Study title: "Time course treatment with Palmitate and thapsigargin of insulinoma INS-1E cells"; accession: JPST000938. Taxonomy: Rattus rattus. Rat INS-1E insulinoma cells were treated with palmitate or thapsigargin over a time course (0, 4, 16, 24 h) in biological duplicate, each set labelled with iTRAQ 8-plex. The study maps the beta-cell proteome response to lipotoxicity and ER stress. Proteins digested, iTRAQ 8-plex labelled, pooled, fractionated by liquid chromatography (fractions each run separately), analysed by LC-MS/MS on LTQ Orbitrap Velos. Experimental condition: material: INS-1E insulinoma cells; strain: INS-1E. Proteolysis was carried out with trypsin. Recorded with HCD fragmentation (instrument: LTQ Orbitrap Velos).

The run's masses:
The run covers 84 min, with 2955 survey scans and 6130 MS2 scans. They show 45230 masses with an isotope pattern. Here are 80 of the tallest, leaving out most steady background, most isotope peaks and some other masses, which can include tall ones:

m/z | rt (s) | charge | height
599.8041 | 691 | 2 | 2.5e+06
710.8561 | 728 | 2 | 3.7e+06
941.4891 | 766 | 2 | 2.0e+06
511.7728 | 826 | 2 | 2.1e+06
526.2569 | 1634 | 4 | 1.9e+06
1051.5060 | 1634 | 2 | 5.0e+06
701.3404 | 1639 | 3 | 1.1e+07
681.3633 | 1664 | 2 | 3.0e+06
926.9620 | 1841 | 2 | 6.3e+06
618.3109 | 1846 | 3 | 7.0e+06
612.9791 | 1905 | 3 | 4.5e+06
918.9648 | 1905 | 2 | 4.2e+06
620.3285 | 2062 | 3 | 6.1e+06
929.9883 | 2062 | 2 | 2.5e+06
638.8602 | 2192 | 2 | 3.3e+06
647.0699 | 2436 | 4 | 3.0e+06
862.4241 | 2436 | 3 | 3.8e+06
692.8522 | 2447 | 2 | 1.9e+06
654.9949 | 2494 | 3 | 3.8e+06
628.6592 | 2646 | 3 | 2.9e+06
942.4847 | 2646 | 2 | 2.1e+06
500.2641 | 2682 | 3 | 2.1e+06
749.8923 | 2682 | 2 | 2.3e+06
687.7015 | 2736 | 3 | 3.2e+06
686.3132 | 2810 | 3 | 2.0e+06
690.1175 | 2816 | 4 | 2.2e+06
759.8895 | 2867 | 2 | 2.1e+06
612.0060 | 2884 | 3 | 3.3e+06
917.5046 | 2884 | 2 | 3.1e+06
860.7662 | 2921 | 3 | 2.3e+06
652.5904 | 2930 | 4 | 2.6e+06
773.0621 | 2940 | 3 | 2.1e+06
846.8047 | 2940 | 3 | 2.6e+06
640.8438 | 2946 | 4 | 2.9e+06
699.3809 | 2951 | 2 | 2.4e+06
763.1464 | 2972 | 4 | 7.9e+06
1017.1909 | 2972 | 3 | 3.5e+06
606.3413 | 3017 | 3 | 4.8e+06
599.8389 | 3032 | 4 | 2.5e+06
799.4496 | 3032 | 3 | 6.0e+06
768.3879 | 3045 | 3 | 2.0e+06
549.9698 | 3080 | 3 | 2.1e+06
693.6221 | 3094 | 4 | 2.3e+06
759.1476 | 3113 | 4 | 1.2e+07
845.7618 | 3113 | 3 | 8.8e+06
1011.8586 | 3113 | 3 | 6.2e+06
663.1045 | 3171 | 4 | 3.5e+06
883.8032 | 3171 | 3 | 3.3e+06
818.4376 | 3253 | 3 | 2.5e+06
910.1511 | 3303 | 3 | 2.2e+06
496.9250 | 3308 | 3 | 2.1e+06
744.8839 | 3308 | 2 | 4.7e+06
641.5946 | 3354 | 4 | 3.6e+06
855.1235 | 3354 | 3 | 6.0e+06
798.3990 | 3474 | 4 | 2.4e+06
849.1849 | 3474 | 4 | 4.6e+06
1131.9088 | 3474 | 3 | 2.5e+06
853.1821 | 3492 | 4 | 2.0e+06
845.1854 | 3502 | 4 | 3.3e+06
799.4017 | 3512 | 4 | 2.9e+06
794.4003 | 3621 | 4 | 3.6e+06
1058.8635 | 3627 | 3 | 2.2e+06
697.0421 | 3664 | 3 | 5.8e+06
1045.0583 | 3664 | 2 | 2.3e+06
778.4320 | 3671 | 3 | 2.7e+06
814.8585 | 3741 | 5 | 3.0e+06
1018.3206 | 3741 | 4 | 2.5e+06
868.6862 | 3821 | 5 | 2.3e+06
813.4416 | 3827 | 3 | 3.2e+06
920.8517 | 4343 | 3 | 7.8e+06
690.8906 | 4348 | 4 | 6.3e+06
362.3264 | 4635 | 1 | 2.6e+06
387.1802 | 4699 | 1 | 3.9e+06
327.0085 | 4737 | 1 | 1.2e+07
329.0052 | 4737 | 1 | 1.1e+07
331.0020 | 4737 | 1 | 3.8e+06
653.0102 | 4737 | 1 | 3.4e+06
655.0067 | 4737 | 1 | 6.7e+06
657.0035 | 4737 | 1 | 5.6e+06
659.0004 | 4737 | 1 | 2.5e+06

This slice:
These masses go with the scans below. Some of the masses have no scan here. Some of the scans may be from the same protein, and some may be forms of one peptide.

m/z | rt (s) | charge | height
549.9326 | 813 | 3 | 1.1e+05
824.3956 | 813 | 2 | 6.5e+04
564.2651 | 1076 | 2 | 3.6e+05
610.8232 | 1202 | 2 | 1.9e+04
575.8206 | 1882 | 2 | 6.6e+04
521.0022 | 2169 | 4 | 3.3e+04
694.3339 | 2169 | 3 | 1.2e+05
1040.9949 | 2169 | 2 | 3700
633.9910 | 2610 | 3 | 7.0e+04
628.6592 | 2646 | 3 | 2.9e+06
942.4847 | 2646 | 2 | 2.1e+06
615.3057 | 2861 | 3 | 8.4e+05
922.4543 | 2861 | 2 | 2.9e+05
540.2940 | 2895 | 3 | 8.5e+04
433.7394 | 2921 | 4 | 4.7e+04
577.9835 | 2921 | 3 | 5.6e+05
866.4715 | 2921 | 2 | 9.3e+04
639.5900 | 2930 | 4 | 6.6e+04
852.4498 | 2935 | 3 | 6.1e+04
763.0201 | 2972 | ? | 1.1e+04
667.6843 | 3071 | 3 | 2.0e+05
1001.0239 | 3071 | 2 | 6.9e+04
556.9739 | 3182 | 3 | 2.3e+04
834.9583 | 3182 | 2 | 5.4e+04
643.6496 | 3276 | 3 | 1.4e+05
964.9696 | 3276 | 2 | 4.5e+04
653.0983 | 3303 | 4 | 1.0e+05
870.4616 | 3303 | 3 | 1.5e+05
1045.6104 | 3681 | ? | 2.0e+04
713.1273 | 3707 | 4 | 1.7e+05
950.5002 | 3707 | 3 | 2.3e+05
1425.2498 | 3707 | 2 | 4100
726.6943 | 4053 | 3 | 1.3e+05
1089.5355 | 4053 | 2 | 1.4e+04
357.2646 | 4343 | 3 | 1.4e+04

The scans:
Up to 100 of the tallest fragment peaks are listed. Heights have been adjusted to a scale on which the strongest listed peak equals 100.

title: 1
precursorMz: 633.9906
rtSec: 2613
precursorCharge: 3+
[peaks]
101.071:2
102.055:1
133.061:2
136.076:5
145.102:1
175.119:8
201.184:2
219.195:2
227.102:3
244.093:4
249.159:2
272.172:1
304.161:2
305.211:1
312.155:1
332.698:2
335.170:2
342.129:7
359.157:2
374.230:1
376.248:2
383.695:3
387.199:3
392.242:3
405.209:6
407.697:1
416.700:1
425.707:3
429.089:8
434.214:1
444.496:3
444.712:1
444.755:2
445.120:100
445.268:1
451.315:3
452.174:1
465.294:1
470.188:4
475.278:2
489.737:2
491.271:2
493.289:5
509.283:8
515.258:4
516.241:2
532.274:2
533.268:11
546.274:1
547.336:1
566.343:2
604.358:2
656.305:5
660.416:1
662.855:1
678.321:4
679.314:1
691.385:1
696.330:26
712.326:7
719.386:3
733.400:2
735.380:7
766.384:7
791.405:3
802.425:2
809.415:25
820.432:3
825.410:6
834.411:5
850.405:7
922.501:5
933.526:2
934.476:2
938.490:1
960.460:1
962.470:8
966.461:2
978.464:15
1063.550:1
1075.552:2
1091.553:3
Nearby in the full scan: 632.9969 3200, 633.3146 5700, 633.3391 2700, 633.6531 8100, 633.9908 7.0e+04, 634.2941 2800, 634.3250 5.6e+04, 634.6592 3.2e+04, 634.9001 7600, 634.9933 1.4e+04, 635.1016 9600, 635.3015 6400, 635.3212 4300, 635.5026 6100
Ranking:
  [iTRAQ8plex]-STP[Oxidation]EDQILYQTER: fair
From: Malectin (Mlec, Q5FVQ4, Rattus norvegicus), if the peptide is right
Fragment matches:
- y_1 +R, 175.119
- y_2 +E, 304.161
- y_3 +T, 405.209
- y_4 +Q, 533.268
- y_5 +Y, 696.330
- y_6 +L, 809.415
- y_7 +I, 922.501
- b_1 +[iTRAQ8plex]-S, 392.242
- b_2 +T, 493.289
- b_4 +P[Oxidation]E, 735.380
- b_5 +D, 850.405
- b_6 +Q, 978.464
- b_7 +I, 1091.553
- y_3-H2O, 387.199
- y_4-H2O, 515.258
- y_4-NH3, 516.241
- y_5-H2O, 678.321
- y_6-H2O, 791.405
- b_2-H2O, 475.278
- b_6-H2O, 960.460
- a_2, 465.294
- a_7, 1063.550
- internal-QTE, 359.157
- immonium Q, 101.071
- immonium E, 102.055
- immonium Y, 136.076
- intact tag, 305.211
- y_5-H2O M+1, 679.314

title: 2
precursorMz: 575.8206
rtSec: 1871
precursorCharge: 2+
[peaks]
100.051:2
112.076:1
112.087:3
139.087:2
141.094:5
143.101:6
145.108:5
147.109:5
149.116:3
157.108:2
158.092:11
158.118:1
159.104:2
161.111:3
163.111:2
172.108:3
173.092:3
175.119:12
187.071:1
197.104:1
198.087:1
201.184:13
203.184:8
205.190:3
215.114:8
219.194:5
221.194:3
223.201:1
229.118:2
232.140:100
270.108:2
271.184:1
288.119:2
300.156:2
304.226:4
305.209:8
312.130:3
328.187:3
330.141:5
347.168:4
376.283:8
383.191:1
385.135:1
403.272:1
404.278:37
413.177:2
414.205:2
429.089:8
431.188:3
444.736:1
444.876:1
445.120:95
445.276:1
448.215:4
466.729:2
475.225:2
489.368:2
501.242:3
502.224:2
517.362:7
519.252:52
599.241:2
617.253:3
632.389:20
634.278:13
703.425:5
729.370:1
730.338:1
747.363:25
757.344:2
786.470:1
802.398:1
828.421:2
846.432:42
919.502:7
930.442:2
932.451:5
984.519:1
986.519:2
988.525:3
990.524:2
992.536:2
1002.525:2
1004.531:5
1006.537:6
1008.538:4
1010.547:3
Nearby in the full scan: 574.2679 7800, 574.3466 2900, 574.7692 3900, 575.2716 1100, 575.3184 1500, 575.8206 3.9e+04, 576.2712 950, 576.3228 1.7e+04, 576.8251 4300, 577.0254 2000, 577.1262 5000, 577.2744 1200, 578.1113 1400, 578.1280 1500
Ranking:
  [iTRAQ8plex]-VLDAESGR: tentative
  [iTRAQ8plex]-LVDAESGR: speculative
Fragment matches for the first candidate:
- y_1 +R, 175.119
- y_2 +G, 232.140
- y_4 +ES, 448.215
- y_5 +A, 519.252
- y_6 +D, 634.278
- y_7 +L, 747.363
- b_1 +[iTRAQ8plex]-V, 404.278
- b_2 +L, 517.362
- b_3 +D, 632.389
- b_4 +A, 703.425
- b_6 +ES, 919.502
- y_1-H2O, 157.108
- y_1-NH3, 158.092
- y_2-NH3, 215.114
- y_4-NH3, 431.188
- y_5-H2O, 501.242
- y_5-NH3, 502.224
- y_6-NH3, 617.253
- y_7-NH3, 730.338
- a_1, 376.283
- a_2, 489.368
- internal-DA, 187.071
- internal-LD, 229.118
- internal-AES-H2O, 270.108
- internal-AES, 288.119
- internal-LDA, 300.156
- immonium R-NH3, 112.087
- intact tag, 305.209

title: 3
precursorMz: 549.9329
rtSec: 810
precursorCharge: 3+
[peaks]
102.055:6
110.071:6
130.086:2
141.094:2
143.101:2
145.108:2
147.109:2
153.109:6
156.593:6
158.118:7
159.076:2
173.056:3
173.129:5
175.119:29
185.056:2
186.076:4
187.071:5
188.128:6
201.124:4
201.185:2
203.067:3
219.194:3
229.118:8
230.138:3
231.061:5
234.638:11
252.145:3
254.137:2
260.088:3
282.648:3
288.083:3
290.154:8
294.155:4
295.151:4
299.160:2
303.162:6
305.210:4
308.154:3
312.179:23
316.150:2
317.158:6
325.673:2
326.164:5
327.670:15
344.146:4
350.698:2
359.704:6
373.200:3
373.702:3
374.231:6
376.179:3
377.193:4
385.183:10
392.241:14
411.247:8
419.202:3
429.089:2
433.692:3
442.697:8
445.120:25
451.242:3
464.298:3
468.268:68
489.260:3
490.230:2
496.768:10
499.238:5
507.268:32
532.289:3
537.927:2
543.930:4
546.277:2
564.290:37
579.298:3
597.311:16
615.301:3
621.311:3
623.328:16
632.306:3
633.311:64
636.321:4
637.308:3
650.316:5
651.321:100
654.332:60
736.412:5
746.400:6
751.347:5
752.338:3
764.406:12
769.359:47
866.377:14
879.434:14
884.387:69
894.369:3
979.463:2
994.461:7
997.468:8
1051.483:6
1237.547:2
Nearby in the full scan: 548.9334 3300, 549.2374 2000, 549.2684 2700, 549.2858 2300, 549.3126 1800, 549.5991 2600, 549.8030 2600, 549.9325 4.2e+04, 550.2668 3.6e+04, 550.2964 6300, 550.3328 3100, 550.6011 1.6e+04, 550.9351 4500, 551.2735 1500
Ranking:
  [iTRAQ8plex]-SDGSLDDGEGVHR: firm
From: RNA-directed DNA polymerase (Q6QI17, Rattus norvegicus)
Fragment matches:
- y_1 +R, 175.119
- y_2 +H, 312.179
- y_2++, 156.593
- y_3 +V, 411.247
- y_4 +G, 468.268
- y_4++, 234.638
- y_5 +E, 597.311
- y_5++, 299.160
- y_6 +G, 654.332
- y_6++, 327.670
- y_7 +D, 769.359
- y_7++, 385.183
- y_8 +D, 884.387
- y_8++, 442.697
- y_9 +L, 997.468
- y_9++, 499.238
- b_1 +[iTRAQ8plex]-S, 392.241
- b_2 +D, 507.268
- b_3 +G, 564.290
- b_4 +S, 651.321
- b_5 +L, 764.406
- b_6 +D, 879.434
- b_7 +D, 994.461
- b_8 +G, 1051.483
- b_10 +EG, 1237.547
- y_2-NH3, 295.151
- y_4-NH3, 451.242
- y_5-H2O, 579.298
- y_5-H2O++, 290.154
- y_6-H2O, 636.321
- y_6-NH3, 637.308
- y_7-H2O, 751.347
- y_7-NH3, 752.338
- y_7-H2O++, 376.179
- y_8-H2O, 866.377
- y_8-H2O++, 433.692
- y_9-H2O, 979.463
- y_9-H2O++, 490.230
- b_2-H2O, 489.260
- b_3-H2O, 546.277
- b_4-H2O, 633.311
- b_5-H2O, 746.400
- a_4, 623.328
- a_5, 736.412
- precursor-H2O+++, 543.930
- internal-GE-CO, 159.076
- internal-DG, 173.056
- internal-SL-CO, 173.129
- internal-GE, 187.071
- internal-SL, 201.124
- internal-DD-CO, 203.067
- internal-LD, 229.118
- internal-DD, 231.061
- internal-DGS, 260.088
- internal-DDG, 288.083
- internal-GVH, 294.155
- internal-SLD, 316.150
- internal-LDD, 344.146
- immonium E, 102.055
- immonium H, 110.071
- intact tag, 305.210

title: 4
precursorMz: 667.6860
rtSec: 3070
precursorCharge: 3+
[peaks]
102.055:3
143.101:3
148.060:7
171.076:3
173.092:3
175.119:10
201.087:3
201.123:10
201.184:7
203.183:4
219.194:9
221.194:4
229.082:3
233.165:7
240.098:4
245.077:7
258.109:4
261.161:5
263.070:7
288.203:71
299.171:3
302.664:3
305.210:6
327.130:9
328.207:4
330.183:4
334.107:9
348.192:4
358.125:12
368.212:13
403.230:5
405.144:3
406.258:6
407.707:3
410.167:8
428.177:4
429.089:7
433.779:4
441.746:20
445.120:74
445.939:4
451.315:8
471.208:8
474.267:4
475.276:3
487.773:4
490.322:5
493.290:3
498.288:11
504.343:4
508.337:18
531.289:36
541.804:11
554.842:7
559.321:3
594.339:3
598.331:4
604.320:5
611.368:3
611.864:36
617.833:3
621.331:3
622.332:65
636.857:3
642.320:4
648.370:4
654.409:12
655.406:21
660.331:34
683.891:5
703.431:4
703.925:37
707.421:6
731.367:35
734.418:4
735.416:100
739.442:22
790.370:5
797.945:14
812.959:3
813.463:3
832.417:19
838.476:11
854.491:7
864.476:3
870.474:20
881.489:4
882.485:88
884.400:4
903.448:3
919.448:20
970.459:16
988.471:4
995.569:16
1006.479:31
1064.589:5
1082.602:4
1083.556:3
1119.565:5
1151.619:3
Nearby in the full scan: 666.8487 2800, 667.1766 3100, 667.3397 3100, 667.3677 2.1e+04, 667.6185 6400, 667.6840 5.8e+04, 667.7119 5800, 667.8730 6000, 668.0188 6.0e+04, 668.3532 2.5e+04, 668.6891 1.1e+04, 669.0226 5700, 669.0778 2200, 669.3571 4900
Ranking:
  [iTRAQ8plex]-TSEIFLSSTAEGADLR: firm
From: K Homology domain-containing protein (Ankhd1, A0ABK0LAD1, Rattus norvegicus)
Fragment matches:
- y_1 +R, 175.119
- y_2 +L, 288.203
- y_3 +D, 403.230
- y_4 +A, 474.267
- y_5 +G, 531.289
- y_6 +E, 660.331
- y_7 +A, 731.367
- y_8 +T, 832.417
- y_9 +S, 919.448
- y_10 +S, 1006.479
- y_11 +L, 1119.565
- b_1 +[iTRAQ8plex]-T, 406.258
- b_2 +S, 493.290
- b_3 +E, 622.332
- b_4 +I, 735.416
- b_5 +F, 882.485
- b_6 +L, 995.569
- b_7 +S, 1082.602
- y_6-H2O, 642.320
- y_8-H2O++, 407.707
- y_10-H2O, 988.471
- b_2-H2O, 475.276
- b_3-H2O, 604.320
- b_5-H2O, 864.476
- b_7-H2O, 1064.589
- b_8-H2O, 1151.619
- a_3, 594.339
- a_4, 707.421
- a_5, 854.491
- internal-TA, 173.092
- internal-AE, 201.087
- internal-LS, 201.123
- internal-IF-CO, 233.165
- internal-AEG-H2O, 240.098
- internal-AEG, 258.109
- internal-IF, 261.161
- internal-FLS-H2O, 330.183
- internal-FLS, 348.192
- immonium E, 102.055
- intact tag, 305.210

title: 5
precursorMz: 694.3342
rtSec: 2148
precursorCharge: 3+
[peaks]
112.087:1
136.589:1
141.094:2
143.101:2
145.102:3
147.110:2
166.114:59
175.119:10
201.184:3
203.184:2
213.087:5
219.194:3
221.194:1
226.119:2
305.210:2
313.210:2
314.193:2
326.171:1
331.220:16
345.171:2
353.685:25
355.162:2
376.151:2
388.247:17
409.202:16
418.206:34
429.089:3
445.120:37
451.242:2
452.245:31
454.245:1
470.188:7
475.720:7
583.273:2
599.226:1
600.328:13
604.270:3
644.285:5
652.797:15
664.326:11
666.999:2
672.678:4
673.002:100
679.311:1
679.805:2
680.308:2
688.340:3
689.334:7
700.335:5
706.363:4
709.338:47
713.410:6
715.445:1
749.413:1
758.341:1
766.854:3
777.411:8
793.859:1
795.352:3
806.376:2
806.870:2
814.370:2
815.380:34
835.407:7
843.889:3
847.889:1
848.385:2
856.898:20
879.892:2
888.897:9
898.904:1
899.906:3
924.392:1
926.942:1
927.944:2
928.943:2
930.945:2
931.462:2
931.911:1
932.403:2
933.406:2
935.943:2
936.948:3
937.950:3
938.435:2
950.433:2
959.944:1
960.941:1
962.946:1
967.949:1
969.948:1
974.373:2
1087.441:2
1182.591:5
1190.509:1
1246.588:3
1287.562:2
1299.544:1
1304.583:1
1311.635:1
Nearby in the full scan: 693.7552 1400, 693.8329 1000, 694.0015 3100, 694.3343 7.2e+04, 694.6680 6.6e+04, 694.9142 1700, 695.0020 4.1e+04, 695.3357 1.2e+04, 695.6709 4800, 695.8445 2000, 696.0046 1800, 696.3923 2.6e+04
Ranking:
  [iTRAQ8plex]-M[Oxidation]PDLPGAEDEPYDRR: firm
From: Kynurenine--oxoglutarate transaminase 1 (Kyat1, Q08415, Rattus norvegicus)
Fragment matches:
- y_1 +R, 175.119
- y_2 +R, 331.220
- y_2++, 166.114
- y_5 +PYD, 706.363
- y_5++, 353.685
- y_6 +E, 835.407
- y_6++, 418.206
- y_7 +D, 950.433
- y_7++, 475.720
- y_10++ +GAE, 604.270
- y_11 +P, 1304.583
- y_11++, 652.797
- y_12++ +L, 709.338
- y_13++ +D, 766.854
- y_14++ +P, 815.380
- b_1 +[iTRAQ8plex]-M[Oxidation], 452.245
- b_3 +PD, 664.326
- b_4 +L, 777.411
- b_9, 1246.588
- y_2-H2O, 313.210
- y_2-NH3, 314.193
- y_5-NH3, 689.334
- y_5-NH3++, 345.171
- y_6-H2O++, 409.202
- y_7-NH3, 933.406
- y_10-NH3, 1190.509
- y_11-NH3, 1287.562
- y_11-NH3++, 644.285
- y_12-H2O++, 700.335
- y_13-NH3++, 758.341
- y_14-H2O++, 806.376
- y_14-NH3++, 806.870
- b_3-CH4SO, 600.328
- b_4-CH4SO, 713.410
- b_9-CH4SO, 1182.591
- b_10-CH4SO, 1311.635
- a_4, 749.413
- precursor-CH4SO+++, 673.002
- internal-PD, 213.087
- internal-PGA, 226.119
- internal-PDL, 326.171
- internal-PGAE, 355.162
- internal-PYD, 376.151
- internal-PGAED, 470.188
- internal-PGAEDE, 599.226
- immonium R-NH3, 112.087
- intact tag, 305.210

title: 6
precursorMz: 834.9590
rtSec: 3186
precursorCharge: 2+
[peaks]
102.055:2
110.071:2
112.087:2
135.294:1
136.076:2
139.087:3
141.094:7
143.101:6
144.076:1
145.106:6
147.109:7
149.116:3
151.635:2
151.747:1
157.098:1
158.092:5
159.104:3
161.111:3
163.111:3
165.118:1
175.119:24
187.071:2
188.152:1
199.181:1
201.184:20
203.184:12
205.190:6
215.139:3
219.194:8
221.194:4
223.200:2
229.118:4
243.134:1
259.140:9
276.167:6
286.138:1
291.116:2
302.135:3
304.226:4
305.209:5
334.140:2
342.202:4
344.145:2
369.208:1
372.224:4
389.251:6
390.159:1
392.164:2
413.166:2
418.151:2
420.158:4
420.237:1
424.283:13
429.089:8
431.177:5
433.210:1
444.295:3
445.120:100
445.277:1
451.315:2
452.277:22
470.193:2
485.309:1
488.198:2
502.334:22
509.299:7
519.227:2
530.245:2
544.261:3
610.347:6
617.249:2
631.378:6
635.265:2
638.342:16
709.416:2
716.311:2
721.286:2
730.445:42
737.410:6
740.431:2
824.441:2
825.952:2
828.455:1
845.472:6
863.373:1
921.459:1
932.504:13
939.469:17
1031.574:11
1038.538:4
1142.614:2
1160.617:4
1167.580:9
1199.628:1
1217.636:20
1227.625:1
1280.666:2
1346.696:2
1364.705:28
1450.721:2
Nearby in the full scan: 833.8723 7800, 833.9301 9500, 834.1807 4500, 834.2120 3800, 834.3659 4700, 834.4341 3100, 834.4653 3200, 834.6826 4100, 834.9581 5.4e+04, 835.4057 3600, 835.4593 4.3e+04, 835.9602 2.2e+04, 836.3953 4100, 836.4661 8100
Ranking:
  [iTRAQ8plex]-FGEVSDVEIITR: firm
From: Nucleolar protein 8 (Nol8, A0A1W2Q629, Rattus norvegicus)
Fragment matches:
- y_1 +R, 175.119
- y_2 +T, 276.167
- y_3 +I, 389.251
- y_4 +I, 502.334
- y_5 +E, 631.378
- y_6 +V, 730.445
- y_7 +D, 845.472
- y_8 +S, 932.504
- y_9 +V, 1031.574
- y_10 +E, 1160.617
- y_11 +G, 1217.636
- b_1 +[iTRAQ8plex]-F, 452.277
- b_2 +G, 509.299
- b_3 +E, 638.342
- b_4 +V, 737.410
- b_5 +S, 824.441
- b_6 +D, 939.469
- b_7 +V, 1038.538
- b_8 +E, 1167.580
- b_9 +I, 1280.666
- y_1-NH3, 158.092
- y_2-NH3, 259.140
- y_3-NH3, 372.224
- y_4-NH3, 485.309
- y_10-H2O, 1142.614
- y_11-H2O, 1199.628
- b_6-H2O, 921.459
- a_1, 424.283
- a_3, 610.347
- a_4, 709.416
- precursor-H2O++, 825.952
- internal-GE, 187.071
- internal-IT, 215.139
- internal-EV, 229.118
- internal-EI, 243.134
- internal-GEV, 286.138
- internal-VSD, 302.135
- internal-VEI, 342.202
- internal-DVE, 344.145
- internal-EVSD, 431.177
- immonium E, 102.055
- immonium R-NH3, 112.087
- intact tag, 305.209

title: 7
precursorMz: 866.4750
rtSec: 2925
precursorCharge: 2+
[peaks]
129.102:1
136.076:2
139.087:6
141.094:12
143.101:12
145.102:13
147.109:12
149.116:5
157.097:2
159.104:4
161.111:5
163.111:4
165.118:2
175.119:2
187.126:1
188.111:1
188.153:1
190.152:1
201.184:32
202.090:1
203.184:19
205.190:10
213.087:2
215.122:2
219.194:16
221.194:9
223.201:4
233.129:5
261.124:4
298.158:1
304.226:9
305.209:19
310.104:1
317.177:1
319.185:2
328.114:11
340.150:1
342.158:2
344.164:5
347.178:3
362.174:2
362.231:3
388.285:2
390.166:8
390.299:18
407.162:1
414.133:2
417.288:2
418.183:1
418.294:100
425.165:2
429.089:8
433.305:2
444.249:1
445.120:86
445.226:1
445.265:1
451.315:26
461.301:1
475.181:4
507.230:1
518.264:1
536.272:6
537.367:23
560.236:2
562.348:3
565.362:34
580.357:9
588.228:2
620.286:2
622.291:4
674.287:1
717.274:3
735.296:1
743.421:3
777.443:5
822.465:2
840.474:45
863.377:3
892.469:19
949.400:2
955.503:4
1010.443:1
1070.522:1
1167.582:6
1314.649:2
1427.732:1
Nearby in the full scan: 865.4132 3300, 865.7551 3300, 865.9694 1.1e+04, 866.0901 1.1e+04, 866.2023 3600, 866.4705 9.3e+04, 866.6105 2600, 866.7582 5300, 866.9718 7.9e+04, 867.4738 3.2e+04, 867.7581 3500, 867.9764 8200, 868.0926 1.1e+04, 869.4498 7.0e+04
Ranking:
  [iTRAQ8plex]-LFPDDPYEK[iTRAQ8plex]: firm
From: Glutathione S-transferase omega-1 (Gsto1, Q9Z339, Rattus norvegicus)
Fragment matches:
- y_1 +K[iTRAQ8plex], 451.315
- y_2 +E, 580.357
- y_3 +Y, 743.421
- y_4 +P, 840.474
- y_5 +D, 955.503
- y_6 +D, 1070.522
- y_7 +P, 1167.582
- y_8 +F, 1314.649
- b_1 +[iTRAQ8plex]-L, 418.294
- b_2 +F, 565.362
- b_4 +PD, 777.443
- b_5 +D, 892.469
- y_1-H2O, 433.305
- y_2-H2O, 562.348
- y_4-H2O, 822.465
- a_1, 390.299
- a_2, 537.367
- internal-PD, 213.087
- internal-PY-CO, 233.129
- internal-PY, 261.124
- internal-PDD, 328.114
- internal-PYE, 390.166
- internal-PDDP, 425.165
- internal-FPDD, 475.181
- internal-PDDPY, 588.228
- internal-PDDPYE, 717.274
- immonium Y, 136.076
- intact tag, 305.209

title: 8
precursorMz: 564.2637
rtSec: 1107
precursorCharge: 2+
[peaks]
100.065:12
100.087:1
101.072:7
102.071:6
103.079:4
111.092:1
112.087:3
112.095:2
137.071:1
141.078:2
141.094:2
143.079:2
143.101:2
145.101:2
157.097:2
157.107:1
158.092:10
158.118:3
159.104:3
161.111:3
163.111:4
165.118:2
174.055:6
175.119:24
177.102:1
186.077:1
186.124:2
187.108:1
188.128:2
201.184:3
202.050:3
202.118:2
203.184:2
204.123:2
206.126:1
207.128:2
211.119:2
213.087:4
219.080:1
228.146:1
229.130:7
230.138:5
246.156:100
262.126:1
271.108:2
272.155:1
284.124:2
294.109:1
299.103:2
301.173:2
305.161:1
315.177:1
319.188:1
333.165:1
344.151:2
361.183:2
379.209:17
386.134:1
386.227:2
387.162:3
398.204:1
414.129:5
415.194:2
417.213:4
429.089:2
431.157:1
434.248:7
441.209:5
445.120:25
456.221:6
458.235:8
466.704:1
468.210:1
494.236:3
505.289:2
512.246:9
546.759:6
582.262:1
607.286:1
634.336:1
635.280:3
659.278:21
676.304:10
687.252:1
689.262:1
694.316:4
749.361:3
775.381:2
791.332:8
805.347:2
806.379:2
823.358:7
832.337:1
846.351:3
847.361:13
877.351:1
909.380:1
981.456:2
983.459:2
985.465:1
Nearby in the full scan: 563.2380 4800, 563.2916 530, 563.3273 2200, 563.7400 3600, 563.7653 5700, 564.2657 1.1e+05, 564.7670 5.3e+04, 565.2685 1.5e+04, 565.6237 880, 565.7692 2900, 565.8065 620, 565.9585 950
Ranking: not identified

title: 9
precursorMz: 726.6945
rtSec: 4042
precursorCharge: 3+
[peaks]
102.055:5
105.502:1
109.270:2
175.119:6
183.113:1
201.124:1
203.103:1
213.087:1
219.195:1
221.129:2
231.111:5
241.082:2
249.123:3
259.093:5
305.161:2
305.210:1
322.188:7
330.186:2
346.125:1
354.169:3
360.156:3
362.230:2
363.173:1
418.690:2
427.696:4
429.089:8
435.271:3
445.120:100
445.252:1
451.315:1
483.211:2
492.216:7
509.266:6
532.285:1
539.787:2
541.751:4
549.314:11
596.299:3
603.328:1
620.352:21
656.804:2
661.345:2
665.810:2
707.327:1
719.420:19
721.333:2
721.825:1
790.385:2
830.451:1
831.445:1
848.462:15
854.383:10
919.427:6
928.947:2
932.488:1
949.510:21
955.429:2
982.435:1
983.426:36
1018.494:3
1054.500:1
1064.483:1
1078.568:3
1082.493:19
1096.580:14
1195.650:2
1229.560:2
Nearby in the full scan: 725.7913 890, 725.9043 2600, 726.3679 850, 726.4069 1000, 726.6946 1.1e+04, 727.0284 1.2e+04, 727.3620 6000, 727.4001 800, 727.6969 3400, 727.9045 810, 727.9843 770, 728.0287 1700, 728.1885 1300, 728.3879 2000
Ranking:
  [iTRAQ8plex]-GM[Oxidation]SEEEVFTEVANLFR: firm
From: SIN3 transcription regulator family member B (Sin3b, A0ABK0LBX2, Rattus norvegicus)
Fragment matches:
- y_1 +R, 175.119
- y_2 +F, 322.188
- y_3 +L, 435.271
- y_4 +N, 549.314
- y_5 +A, 620.352
- y_6 +V, 719.420
- y_7 +E, 848.462
- y_8 +T, 949.510
- y_9 +F, 1096.580
- y_10 +V, 1195.650
- b_1 +[iTRAQ8plex]-G, 362.230
- b_2 +M[Oxidation], 509.266
- b_3 +S, 596.299
- b_5 +EE, 854.383
- b_6 +E, 983.426
- b_7 +V, 1082.493
- b_8 +F, 1229.560
- y_2-NH3, 305.161
- y_4-NH3, 532.285
- y_5-NH3, 603.328
- y_7-H2O, 830.451
- y_7-NH3, 831.445
- y_8-NH3, 932.488
- y_9-H2O, 1078.568
- y_9-H2O++, 539.787
- b_4-CH4SO, 661.345
- b_4-H2O, 707.327
- b_5-CH4SO, 790.385
- b_6-CH4SO, 919.427
- b_7-CH4SO, 1018.494
- b_7-H2O, 1064.483
- a_6, 955.429
- a_7, 1054.500
- internal-FT-CO, 221.129
- internal-FT-H2O, 231.111
- internal-EE-H2O, 241.082
- internal-FT, 249.123
- internal-EE, 259.093
- internal-SEE, 346.125
- immonium E, 102.055
- intact tag, 305.210

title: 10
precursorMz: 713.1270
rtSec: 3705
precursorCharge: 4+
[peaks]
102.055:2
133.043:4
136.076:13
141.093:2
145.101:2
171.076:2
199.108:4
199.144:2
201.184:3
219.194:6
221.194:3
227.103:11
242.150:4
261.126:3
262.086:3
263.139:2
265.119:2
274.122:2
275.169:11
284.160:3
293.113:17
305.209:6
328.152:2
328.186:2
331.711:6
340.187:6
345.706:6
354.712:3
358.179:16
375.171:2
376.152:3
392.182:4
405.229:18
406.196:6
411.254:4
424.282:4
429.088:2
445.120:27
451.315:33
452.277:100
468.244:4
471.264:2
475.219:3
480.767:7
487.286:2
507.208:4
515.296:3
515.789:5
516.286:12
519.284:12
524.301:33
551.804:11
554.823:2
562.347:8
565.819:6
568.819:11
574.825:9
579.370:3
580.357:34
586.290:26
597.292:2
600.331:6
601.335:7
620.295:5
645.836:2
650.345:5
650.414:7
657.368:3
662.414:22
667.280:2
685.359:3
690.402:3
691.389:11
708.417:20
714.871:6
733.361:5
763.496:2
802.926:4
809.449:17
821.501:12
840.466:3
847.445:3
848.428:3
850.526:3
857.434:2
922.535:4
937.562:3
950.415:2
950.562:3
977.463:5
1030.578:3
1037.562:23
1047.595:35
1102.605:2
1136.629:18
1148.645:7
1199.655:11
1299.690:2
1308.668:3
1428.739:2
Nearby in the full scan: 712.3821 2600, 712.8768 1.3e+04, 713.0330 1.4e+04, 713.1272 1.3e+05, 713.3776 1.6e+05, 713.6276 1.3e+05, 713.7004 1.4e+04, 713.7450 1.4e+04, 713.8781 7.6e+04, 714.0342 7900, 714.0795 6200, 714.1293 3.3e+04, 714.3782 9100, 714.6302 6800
Ranking:
  [iTRAQ8plex]-FPLM[Oxidation]LDVYELC[Carbamidomethyl]TPELQEK[iTRAQ8plex]: firm
From: Ubiquitin carboxyl-terminal hydrolase (Usp14, Q5U2N2, Rattus norvegicus)
Fragment matches:
- y_1 +K[iTRAQ8plex], 451.315
- y_2 +E, 580.357
- y_3 +Q, 708.417
- y_3++, 354.712
- y_4 +L, 821.501
- y_4++, 411.254
- y_6 +PE, 1047.595
- y_6++, 524.301
- y_7 +T, 1148.645
- y_7++, 574.825
- y_8 +C[Carbamidomethyl], 1308.668
- y_11++ +YEL, 857.434
- b_1 +[iTRAQ8plex]-F, 452.277
- b_3 +PL, 662.414
- b_4 +M[Oxidation], 809.449
- b_5 +L, 922.535
- b_6 +D, 1037.562
- b_7 +V, 1136.629
- b_8 +Y, 1299.690
- b_9 +E, 1428.739
- y_2-H2O, 562.347
- y_3-H2O, 690.402
- y_3-NH3, 691.389
- y_3-H2O++, 345.706
- y_6-NH3, 1030.578
- y_6-H2O++, 515.296
- y_6-NH3++, 515.789
- y_7-H2O++, 565.819
- y_8-H2O++, 645.836
- y_11-H2O++, 848.428
- a_1, 424.282
- internal-TP, 199.108
- internal-PE, 227.103
- internal-LQ, 242.150
- internal-LM[Oxidation], 261.126
- internal-C[Carbamidomethyl]T, 262.086
- internal-VY, 263.139
- internal-YE-CO, 265.119
- internal-LC[Carbamidomethyl], 274.122
- internal-YE, 293.113
- internal-TPE, 328.152
- internal-LDV, 328.186
- internal-PEL, 340.187
- internal-PLM[Oxidation], 358.179
- internal-LC[Carbamidomethyl]T, 375.171
- internal-M[Oxidation]LD, 376.152
- internal-VYE, 392.182
- internal-YEL, 406.196
- internal-PELQ, 468.244
- internal-PLM[Oxidation]L, 471.264
- internal-M[Oxidation]LDV, 475.219
- internal-DVYE, 507.208
- internal-PLM[Oxidation]LD, 586.290
- internal-PELQE, 597.292
- internal-PLM[Oxidation]LDV, 685.359
- immonium E, 102.055
- immonium C(cam), 133.043
- immonium Y, 136.076
- intact tag, 305.209

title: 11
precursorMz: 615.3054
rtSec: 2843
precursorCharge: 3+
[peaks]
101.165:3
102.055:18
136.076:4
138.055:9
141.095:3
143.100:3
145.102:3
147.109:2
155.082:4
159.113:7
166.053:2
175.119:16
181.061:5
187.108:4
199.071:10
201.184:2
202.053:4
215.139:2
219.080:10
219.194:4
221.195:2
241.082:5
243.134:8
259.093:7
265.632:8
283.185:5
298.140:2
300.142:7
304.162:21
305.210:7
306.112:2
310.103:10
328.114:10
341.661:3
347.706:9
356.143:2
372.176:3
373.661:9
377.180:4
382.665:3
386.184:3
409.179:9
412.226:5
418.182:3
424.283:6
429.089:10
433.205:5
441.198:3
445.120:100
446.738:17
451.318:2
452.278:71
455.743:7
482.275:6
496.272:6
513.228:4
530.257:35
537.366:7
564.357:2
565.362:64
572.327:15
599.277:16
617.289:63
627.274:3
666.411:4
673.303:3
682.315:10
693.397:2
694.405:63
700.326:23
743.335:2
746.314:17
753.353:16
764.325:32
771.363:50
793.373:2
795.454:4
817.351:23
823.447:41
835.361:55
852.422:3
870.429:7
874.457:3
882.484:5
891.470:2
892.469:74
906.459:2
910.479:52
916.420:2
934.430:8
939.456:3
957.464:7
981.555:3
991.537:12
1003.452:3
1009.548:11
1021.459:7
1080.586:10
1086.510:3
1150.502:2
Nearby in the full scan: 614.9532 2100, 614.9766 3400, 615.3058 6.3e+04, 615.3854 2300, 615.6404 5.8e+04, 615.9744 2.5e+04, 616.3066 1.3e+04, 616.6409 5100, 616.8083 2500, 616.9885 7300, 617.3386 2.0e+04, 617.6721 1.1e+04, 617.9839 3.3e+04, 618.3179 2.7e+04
Ranking:
  [iTRAQ8plex]-FLEESVAM[Oxidation]SPEER: firm
From: Ubiquitin carboxyl-terminal hydrolase isozyme L3 (Uchl3, Q91Y78, Rattus norvegicus)
Fragment matches:
- y_1 +R, 175.119
- y_2 +E, 304.162
- y_3 +E, 433.205
- y_4 +P, 530.257
- y_4++, 265.632
- y_5 +S, 617.289
- y_6 +M[Oxidation], 764.325
- y_6++, 382.665
- y_7 +A, 835.361
- y_7++, 418.182
- y_8 +V, 934.430
- y_9 +S, 1021.459
- y_10 +E, 1150.502
- b_1 +[iTRAQ8plex]-F, 452.278
- b_2 +L, 565.362
- b_3 +E, 694.405
- b_4 +E, 823.447
- b_5 +S, 910.479
- b_6 +V, 1009.548
- b_7 +A, 1080.586
- y_4-NH3, 513.228
- y_5-H2O, 599.277
- y_5-H2O++, 300.142
- y_6-CH4SO, 700.326
- y_6-H2O, 746.314
- y_6-H2O++, 373.661
- y_7-CH4SO, 771.363
- y_7-H2O, 817.351
- y_7-CH4SO++, 386.184
- y_7-H2O++, 409.179
- y_8-CH4SO, 870.429
- y_8-H2O, 916.420
- y_9-CH4SO, 957.464
- y_9-H2O, 1003.452
- y_10-CH4SO, 1086.510
- b_5-H2O, 892.469
- b_6-H2O, 991.537
- a_1, 424.283
- a_2, 537.366
- a_3, 666.411
- a_4, 795.454
- a_5, 882.484
- a_6, 981.555
- internal-SV-CO, 159.113
- internal-SV, 187.108
- internal-LE-CO, 215.139
- internal-AM[Oxidation], 219.080
- internal-EE-H2O, 241.082
- internal-LE, 243.134
- internal-EE, 259.093
- internal-AM[Oxidation]S, 306.112
- internal-PEE, 356.143
- internal-LEE, 372.176
- immonium E, 102.055
- intact tag, 305.210

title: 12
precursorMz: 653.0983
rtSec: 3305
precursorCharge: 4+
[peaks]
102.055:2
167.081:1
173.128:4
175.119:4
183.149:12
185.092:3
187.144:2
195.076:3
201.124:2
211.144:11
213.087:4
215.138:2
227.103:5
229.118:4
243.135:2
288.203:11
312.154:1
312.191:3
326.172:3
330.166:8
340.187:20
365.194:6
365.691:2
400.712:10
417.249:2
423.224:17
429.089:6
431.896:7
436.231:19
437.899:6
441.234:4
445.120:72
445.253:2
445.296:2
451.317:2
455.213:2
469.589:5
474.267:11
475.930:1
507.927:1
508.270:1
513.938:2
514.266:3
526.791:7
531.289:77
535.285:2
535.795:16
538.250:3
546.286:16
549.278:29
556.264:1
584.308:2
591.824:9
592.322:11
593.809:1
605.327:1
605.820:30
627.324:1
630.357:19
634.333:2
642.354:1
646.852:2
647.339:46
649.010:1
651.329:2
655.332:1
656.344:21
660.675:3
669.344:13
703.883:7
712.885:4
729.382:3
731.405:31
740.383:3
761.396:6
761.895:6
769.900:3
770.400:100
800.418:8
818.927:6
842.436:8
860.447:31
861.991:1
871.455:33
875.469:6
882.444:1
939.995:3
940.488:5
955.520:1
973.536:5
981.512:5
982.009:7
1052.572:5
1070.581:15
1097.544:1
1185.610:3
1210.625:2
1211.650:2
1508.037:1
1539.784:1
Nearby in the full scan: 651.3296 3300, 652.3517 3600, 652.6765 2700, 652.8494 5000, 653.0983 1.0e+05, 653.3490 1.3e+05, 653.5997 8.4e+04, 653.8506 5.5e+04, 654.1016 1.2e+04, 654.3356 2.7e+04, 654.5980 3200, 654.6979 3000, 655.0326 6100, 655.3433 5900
Ranking:
  [iTRAQ8plex]-TADHAAPEITLDPLETVGGEIR: firm
From: HECT domain E3 ubiquitin protein ligase 4 (Hectd4, A0A8I5ZZM0, Rattus norvegicus)
Fragment matches:
- y_1 +R, 175.119
- y_2 +I, 288.203
- y_3 +E, 417.249
- y_4 +G, 474.267
- y_5 +G, 531.289
- y_6 +V, 630.357
- y_7 +T, 731.405
- y_8 +E, 860.447
- y_9 +L, 973.536
- y_10 +P, 1070.581
- y_10++, 535.795
- y_11 +D, 1185.610
- b_3 +[iTRAQ8plex]-TAD, 592.322
- b_4 +H, 729.382
- b_4++, 365.194
- b_5 +A, 800.418
- b_5++, 400.712
- b_6 +A, 871.455
- b_6++, 436.231
- b_8 +PE, 1097.544
- b_8++, 549.278
- b_9 +I, 1210.625
- b_9++, 605.820
- b_10++ +T, 656.344
- b_11++ +L, 712.885
- b_12 +D, 1539.784
- b_12++, 770.400
- b_13++ +P, 818.927
- b_14++ +L, 875.469
- b_15++ +E, 939.995
- y_5-NH3, 514.266
- y_8-H2O, 842.436
- y_9-H2O, 955.520
- y_10-H2O, 1052.572
- y_10-H2O++, 526.791
- y_11-H2O++, 584.308
- b_10-H2O++, 647.339
- b_11-H2O++, 703.883
- b_12-H2O++, 761.396
- b_16-H2O++, 981.512
- internal-TV-CO, 173.128
- internal-PL-CO, 183.149
- internal-DP-CO, 185.092
- internal-IT-CO, 187.144
- internal-TV, 201.124
- internal-PL, 211.144
- internal-DP, 213.087
- internal-IT, 215.138
- internal-PE, 227.103
- internal-LD, 229.118
- internal-EI, 243.135
- internal-TLD-H2O, 312.154
- internal-LDP, 326.172
- internal-TLD, 330.166
- internal-PEI, 340.187
- internal-PEIT, 441.234
- internal-DPLE, 455.213
- internal-PEITLD, 669.344
- immonium E, 102.055
- b_4++ M+1, 365.691
- b_12-H2O++ M+1, 761.895
- b_15++ M+1, 940.488
- b_16-H2O++ M+1, 982.009

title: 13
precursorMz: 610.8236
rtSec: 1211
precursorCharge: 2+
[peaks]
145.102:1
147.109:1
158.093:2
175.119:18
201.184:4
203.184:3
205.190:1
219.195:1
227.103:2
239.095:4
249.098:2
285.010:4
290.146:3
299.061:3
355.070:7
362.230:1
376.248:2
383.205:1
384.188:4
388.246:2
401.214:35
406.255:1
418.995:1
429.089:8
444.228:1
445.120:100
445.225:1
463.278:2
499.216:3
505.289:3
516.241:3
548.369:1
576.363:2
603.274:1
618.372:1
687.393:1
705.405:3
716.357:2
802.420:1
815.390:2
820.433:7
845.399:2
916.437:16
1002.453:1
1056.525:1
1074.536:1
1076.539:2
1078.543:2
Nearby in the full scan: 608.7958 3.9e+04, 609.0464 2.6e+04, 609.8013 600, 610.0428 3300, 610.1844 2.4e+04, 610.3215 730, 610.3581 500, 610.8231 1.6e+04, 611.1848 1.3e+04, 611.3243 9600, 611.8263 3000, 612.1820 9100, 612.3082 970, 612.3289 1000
Ranking:
  [iTRAQ8plex]-AELSPEDR: firm
From: Coiled-coil domain-containing protein 167 (Ccdc167, A0ABK0M027, Rattus norvegicus)
Fragment matches:
- y_1 +R, 175.119
- y_2 +D, 290.146
- y_4 +PE, 516.241
- y_5 +S, 603.274
- y_6 +L, 716.357
- y_7 +E, 845.399
- b_1 +[iTRAQ8plex]-A, 376.248
- b_2 +E, 505.289
- b_3 +L, 618.372
- b_4 +S, 705.405
- y_1-NH3, 158.093
- y_4-NH3, 499.216
- b_4-H2O, 687.393
Looks chimeric with: [iTRAQ8plex]-TGLEDPER/2 at m/z 610.82, with y_3 401.214, b_2 463.278, b_3 576.363, y_7 815.390, b_5 820.433

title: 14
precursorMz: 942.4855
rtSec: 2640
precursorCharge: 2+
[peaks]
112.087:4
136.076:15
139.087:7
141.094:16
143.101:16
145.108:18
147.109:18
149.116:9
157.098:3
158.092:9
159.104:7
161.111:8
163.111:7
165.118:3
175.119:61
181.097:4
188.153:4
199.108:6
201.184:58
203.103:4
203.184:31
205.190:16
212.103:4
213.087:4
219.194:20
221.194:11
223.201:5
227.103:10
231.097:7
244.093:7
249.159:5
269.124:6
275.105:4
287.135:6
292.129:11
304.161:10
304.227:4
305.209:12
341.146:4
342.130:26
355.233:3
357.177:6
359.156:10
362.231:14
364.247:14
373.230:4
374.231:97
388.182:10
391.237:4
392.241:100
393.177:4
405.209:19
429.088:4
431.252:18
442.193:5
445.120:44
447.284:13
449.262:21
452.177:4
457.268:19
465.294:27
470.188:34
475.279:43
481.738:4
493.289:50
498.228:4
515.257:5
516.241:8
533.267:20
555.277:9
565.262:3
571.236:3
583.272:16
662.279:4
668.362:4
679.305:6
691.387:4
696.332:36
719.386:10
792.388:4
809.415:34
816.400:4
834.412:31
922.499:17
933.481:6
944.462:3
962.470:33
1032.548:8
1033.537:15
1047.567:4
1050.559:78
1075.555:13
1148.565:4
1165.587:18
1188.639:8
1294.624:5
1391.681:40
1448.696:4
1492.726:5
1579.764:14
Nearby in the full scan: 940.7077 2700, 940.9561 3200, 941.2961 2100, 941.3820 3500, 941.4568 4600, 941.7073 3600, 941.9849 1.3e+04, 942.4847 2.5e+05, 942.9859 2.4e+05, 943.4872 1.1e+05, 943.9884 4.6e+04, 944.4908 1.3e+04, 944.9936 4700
Ranking:
  [iTRAQ8plex]-STPEDQILYQTER: firm
From: Malectin (Mlec, Q5FVQ4, Rattus norvegicus)
Fragment matches:
- y_1 +R, 175.119
- y_2 +E, 304.161
- y_3 +T, 405.209
- y_4 +Q, 533.267
- y_5 +Y, 696.332
- y_6 +L, 809.415
- y_7 +I, 922.499
- y_8 +Q, 1050.559
- y_9 +D, 1165.587
- y_10 +E, 1294.624
- y_11 +P, 1391.681
- y_12 +T, 1492.726
- b_1 +[iTRAQ8plex]-S, 392.241
- b_2 +T, 493.289
- b_4 +PE, 719.386
- b_5 +D, 834.412
- b_6 +Q, 962.470
- b_7 +I, 1075.555
- b_8 +L, 1188.639
- y_1-NH3, 158.092
- y_2-NH3, 287.135
- y_3-NH3, 388.182
- y_4-H2O, 515.257
- y_4-NH3, 516.241
- y_5-NH3, 679.305
- y_6-NH3, 792.388
- y_8-H2O, 1032.548
- y_8-NH3, 1033.537
- y_9-NH3, 1148.565
- b_2-H2O, 475.279
- b_5-H2O, 816.400
- b_6-H2O, 944.462
- a_1, 364.247
- a_2, 465.294
- a_4, 691.387
- a_7, 1047.567
- precursor-H2O++, 933.481
- internal-TP-H2O, 181.097
- internal-TP, 199.108
- internal-TE-CO, 203.103
- internal-TE-H2O, 213.087
- internal-PE, 227.103
- internal-TE, 231.097
- internal-DQ, 244.093
- internal-YQ, 292.129
- internal-QTE-H2O, 341.146
- internal-PED, 342.130
- internal-QIL, 355.233
- internal-DQI, 357.177
- internal-QTE, 359.156
- internal-YQT, 393.177
- internal-PEDQ, 470.188
- internal-PEDQI, 583.272
- immonium R-NH3, 112.087
- immonium Y, 136.076
- intact tag, 305.209

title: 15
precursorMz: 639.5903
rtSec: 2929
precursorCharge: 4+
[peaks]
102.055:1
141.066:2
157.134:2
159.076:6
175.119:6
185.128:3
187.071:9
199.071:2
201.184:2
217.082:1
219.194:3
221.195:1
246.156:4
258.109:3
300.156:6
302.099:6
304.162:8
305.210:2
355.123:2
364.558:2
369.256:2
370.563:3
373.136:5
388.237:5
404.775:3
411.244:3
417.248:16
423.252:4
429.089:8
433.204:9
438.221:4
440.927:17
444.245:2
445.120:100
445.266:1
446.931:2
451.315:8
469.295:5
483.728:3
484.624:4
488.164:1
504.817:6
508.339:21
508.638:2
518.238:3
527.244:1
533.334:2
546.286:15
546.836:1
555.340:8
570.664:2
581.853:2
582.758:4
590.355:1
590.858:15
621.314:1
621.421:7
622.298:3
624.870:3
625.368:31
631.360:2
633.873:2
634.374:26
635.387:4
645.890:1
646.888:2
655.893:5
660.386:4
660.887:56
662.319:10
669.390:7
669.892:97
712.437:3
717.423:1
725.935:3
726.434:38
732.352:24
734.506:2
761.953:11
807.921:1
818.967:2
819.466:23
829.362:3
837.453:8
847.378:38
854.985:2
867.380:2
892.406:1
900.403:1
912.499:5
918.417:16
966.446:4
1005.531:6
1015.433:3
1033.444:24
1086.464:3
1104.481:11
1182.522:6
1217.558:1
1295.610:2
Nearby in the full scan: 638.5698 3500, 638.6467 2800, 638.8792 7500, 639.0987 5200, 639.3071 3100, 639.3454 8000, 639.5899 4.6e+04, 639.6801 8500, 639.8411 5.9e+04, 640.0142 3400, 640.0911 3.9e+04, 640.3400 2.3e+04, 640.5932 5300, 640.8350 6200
Ranking:
  [iTRAQ8plex]-K[iTRAQ8plex]AEATASALADADADLEER: firm
From: Charged multivesicular body protein 2A (Chmp2a, A0A8I5ZY10, Rattus norvegicus)
Fragment matches:
- y_1 +R, 175.119
- y_2 +E, 304.162
- y_3 +E, 433.204
- y_4 +L, 546.286
- y_6 +AD, 732.352
- y_7 +D, 847.378
- y_8 +A, 918.417
- y_9 +D, 1033.444
- y_10 +A, 1104.481
- y_11 +L, 1217.558
- b_1++ +[iTRAQ8plex]-K[iTRAQ8plex], 369.256
- b_2++ +A, 404.775
- b_3++ +E, 469.295
- b_4++ +A, 504.817
- b_5++ +T, 555.340
- b_6++ +A, 590.858
- b_7++ +S, 634.374
- b_8++ +A, 669.892
- b_9++ +L, 726.434
- b_10++ +A, 761.953
- b_11++ +D, 819.466
- b_12++ +A, 854.985
- b_13++ +D, 912.499
- b_15++ +AD, 1005.531
- y_7-H2O, 829.362
- y_8-H2O, 900.403
- y_9-H2O, 1015.433
- y_10-H2O, 1086.464
- b_5-NH3++, 546.836
- b_6-H2O++, 581.853
- b_7-H2O++, 625.368
- b_8-H2O++, 660.887
- b_9-H2O++, 717.423
- internal-AS-H2O, 141.066
- internal-AL-CO, 157.134
- internal-AS, 159.076
- internal-AL, 185.128
- internal-AD, 187.071
- internal-ADA, 258.109
- internal-LAD, 300.156
- internal-DAD, 302.099
- internal-ADAD, 373.136
- immonium E, 102.055
- intact tag, 305.210

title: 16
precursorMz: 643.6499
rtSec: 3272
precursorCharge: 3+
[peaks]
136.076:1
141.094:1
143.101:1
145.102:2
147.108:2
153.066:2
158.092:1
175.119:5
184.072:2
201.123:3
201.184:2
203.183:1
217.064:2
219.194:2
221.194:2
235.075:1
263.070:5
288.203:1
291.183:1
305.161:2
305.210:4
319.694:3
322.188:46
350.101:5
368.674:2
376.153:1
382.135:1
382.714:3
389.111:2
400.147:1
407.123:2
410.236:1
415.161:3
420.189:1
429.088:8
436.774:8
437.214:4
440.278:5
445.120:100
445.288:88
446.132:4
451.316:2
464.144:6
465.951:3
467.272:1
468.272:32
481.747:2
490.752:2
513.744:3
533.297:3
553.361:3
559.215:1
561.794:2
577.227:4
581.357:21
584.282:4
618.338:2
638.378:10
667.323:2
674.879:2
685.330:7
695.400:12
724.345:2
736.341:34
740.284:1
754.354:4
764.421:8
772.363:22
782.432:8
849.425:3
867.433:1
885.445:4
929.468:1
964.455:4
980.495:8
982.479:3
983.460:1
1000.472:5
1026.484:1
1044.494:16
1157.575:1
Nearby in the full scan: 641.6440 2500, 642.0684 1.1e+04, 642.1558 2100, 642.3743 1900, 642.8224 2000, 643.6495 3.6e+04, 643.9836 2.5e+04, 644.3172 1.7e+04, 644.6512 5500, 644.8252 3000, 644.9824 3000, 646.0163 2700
Ranking:
  [iTRAQ8plex]-YLGGSM[Oxidation]DLSTFDFR: firm
From: Methyl-CpG binding domain protein 3 (Mbd3, F7EY92, Rattus norvegicus)
Fragment matches:
- y_1 +R, 175.119
- y_2 +F, 322.188
- y_3 +D, 437.214
- y_4 +F, 584.282
- y_5 +T, 685.330
- y_6 +S, 772.363
- y_7 +L, 885.445
- y_8 +D, 1000.472
- b_1 +[iTRAQ8plex]-Y, 468.272
- b_2 +L, 581.357
- b_3 +G, 638.378
- b_4 +G, 695.400
- b_5 +S, 782.432
- b_6 +M[Oxidation], 929.468
- b_7 +D, 1044.494
- b_8 +L, 1157.575
- y_1-NH3, 158.092
- y_2-NH3, 305.161
- y_3-NH3, 420.189
- y_5-H2O, 667.323
- y_6-H2O, 754.354
- y_7-H2O, 867.433
- b_5-H2O, 764.421
- b_7-CH4SO, 980.495
- b_7-H2O, 1026.484
- a_1, 440.278
- a_2, 553.361
- internal-LS, 201.123
- internal-SM[Oxidation]-H2O, 217.064
- internal-SM[Oxidation], 235.075
- internal-M[Oxidation]D, 263.070
- internal-SM[Oxidation]D, 350.101
- internal-M[Oxidation]DL, 376.153
- internal-GSM[Oxidation]D, 407.123
- immonium Y, 136.076
- intact tag, 305.210

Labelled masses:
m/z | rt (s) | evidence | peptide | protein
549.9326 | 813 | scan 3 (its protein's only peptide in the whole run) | [iTRAQ8plex]-SDGSLDDGEGVHR | RNA-directed DNA polymerase (Q6QI17) (rests on one peptide)
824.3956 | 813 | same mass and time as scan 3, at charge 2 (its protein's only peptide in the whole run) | [iTRAQ8plex]-SDGSLDDGEGVHR | RNA-directed DNA polymerase (Q6QI17) (rests on one peptide)
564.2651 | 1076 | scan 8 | not assigned | -
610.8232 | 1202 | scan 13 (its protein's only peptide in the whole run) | [iTRAQ8plex]-AELSPEDR | Ccdc167 (rests on one peptide)
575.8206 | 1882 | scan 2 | [iTRAQ8plex]-VLDAESGR (uncertain) | -
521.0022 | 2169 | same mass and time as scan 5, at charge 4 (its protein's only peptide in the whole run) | [iTRAQ8plex]-M[Oxidation]PDLPGAEDEPYDRR | Kyat1 (rests on one peptide)
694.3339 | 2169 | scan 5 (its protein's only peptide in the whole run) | [iTRAQ8plex]-M[Oxidation]PDLPGAEDEPYDRR | Kyat1 (rests on one peptide)
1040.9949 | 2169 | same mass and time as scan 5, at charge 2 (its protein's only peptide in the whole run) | [iTRAQ8plex]-M[Oxidation]PDLPGAEDEPYDRR | Kyat1 (rests on one peptide)
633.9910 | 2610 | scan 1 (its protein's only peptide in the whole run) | [iTRAQ8plex]-STP[Oxidation]EDQILYQTER (uncertain) | Mlec, if the peptide is right (rests on one peptide)
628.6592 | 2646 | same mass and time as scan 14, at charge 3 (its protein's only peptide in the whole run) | [iTRAQ8plex]-STPEDQILYQTER | Mlec (rests on one peptide)
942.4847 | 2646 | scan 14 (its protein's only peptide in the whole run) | [iTRAQ8plex]-STPEDQILYQTER | Mlec (rests on one peptide)
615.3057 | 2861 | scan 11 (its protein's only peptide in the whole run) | [iTRAQ8plex]-FLEESVAM[Oxidation]SPEER | Uchl3 (rests on one peptide)
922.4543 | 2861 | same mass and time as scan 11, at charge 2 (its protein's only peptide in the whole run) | [iTRAQ8plex]-FLEESVAM[Oxidation]SPEER | Uchl3 (rests on one peptide)
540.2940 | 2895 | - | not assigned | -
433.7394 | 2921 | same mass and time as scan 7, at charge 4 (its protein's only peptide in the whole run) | [iTRAQ8plex]-LFPDDPYEK[iTRAQ8plex] | Gsto1 (rests on one peptide)
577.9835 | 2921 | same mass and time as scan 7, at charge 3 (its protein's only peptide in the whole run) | [iTRAQ8plex]-LFPDDPYEK[iTRAQ8plex] | Gsto1 (rests on one peptide)
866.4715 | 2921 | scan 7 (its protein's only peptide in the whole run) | [iTRAQ8plex]-LFPDDPYEK[iTRAQ8plex] | Gsto1 (rests on one peptide)
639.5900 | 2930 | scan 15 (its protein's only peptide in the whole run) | [iTRAQ8plex]-K[iTRAQ8plex]AEATASALADADADLEER | Chmp2a (rests on one peptide)
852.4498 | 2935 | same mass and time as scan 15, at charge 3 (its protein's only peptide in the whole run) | [iTRAQ8plex]-K[iTRAQ8plex]AEATASALADADADLEER | Chmp2a (rests on one peptide)
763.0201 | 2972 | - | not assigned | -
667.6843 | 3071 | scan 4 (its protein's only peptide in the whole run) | [iTRAQ8plex]-TSEIFLSSTAEGADLR | Ankhd1 (rests on one peptide)
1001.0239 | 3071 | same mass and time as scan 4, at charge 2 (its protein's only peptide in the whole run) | [iTRAQ8plex]-TSEIFLSSTAEGADLR | Ankhd1 (rests on one peptide)
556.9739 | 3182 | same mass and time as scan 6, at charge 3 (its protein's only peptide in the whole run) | [iTRAQ8plex]-FGEVSDVEIITR | Nol8 (rests on one peptide)
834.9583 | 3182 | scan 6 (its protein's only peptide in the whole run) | [iTRAQ8plex]-FGEVSDVEIITR | Nol8 (rests on one peptide)
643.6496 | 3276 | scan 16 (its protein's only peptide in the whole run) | [iTRAQ8plex]-YLGGSM[Oxidation]DLSTFDFR | Mbd3 (rests on one peptide)
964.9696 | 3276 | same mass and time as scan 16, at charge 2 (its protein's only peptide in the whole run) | [iTRAQ8plex]-YLGGSM[Oxidation]DLSTFDFR | Mbd3 (rests on one peptide)
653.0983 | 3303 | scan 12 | [iTRAQ8plex]-TADHAAPEITLDPLETVGGEIR | Hectd4
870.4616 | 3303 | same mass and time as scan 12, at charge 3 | [iTRAQ8plex]-TADHAAPEITLDPLETVGGEIR | Hectd4
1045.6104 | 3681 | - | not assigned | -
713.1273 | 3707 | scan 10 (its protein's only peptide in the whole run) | [iTRAQ8plex]-FPLM[Oxidation]LDVYELC[Carbamidomethyl]TPELQEK[iTRAQ8plex] | Usp14 (rests on one peptide)
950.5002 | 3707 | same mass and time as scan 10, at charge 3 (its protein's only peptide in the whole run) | [iTRAQ8plex]-FPLM[Oxidation]LDVYELC[Carbamidomethyl]TPELQEK[iTRAQ8plex] | Usp14 (rests on one peptide)
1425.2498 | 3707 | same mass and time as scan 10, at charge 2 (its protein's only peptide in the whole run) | [iTRAQ8plex]-FPLM[Oxidation]LDVYELC[Carbamidomethyl]TPELQEK[iTRAQ8plex] | Usp14 (rests on one peptide)
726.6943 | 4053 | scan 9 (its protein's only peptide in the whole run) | [iTRAQ8plex]-GM[Oxidation]SEEEVFTEVANLFR | Sin3b (rests on one peptide)
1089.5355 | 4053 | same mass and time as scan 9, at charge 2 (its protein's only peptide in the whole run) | [iTRAQ8plex]-GM[Oxidation]SEEEVFTEVANLFR | Sin3b (rests on one peptide)
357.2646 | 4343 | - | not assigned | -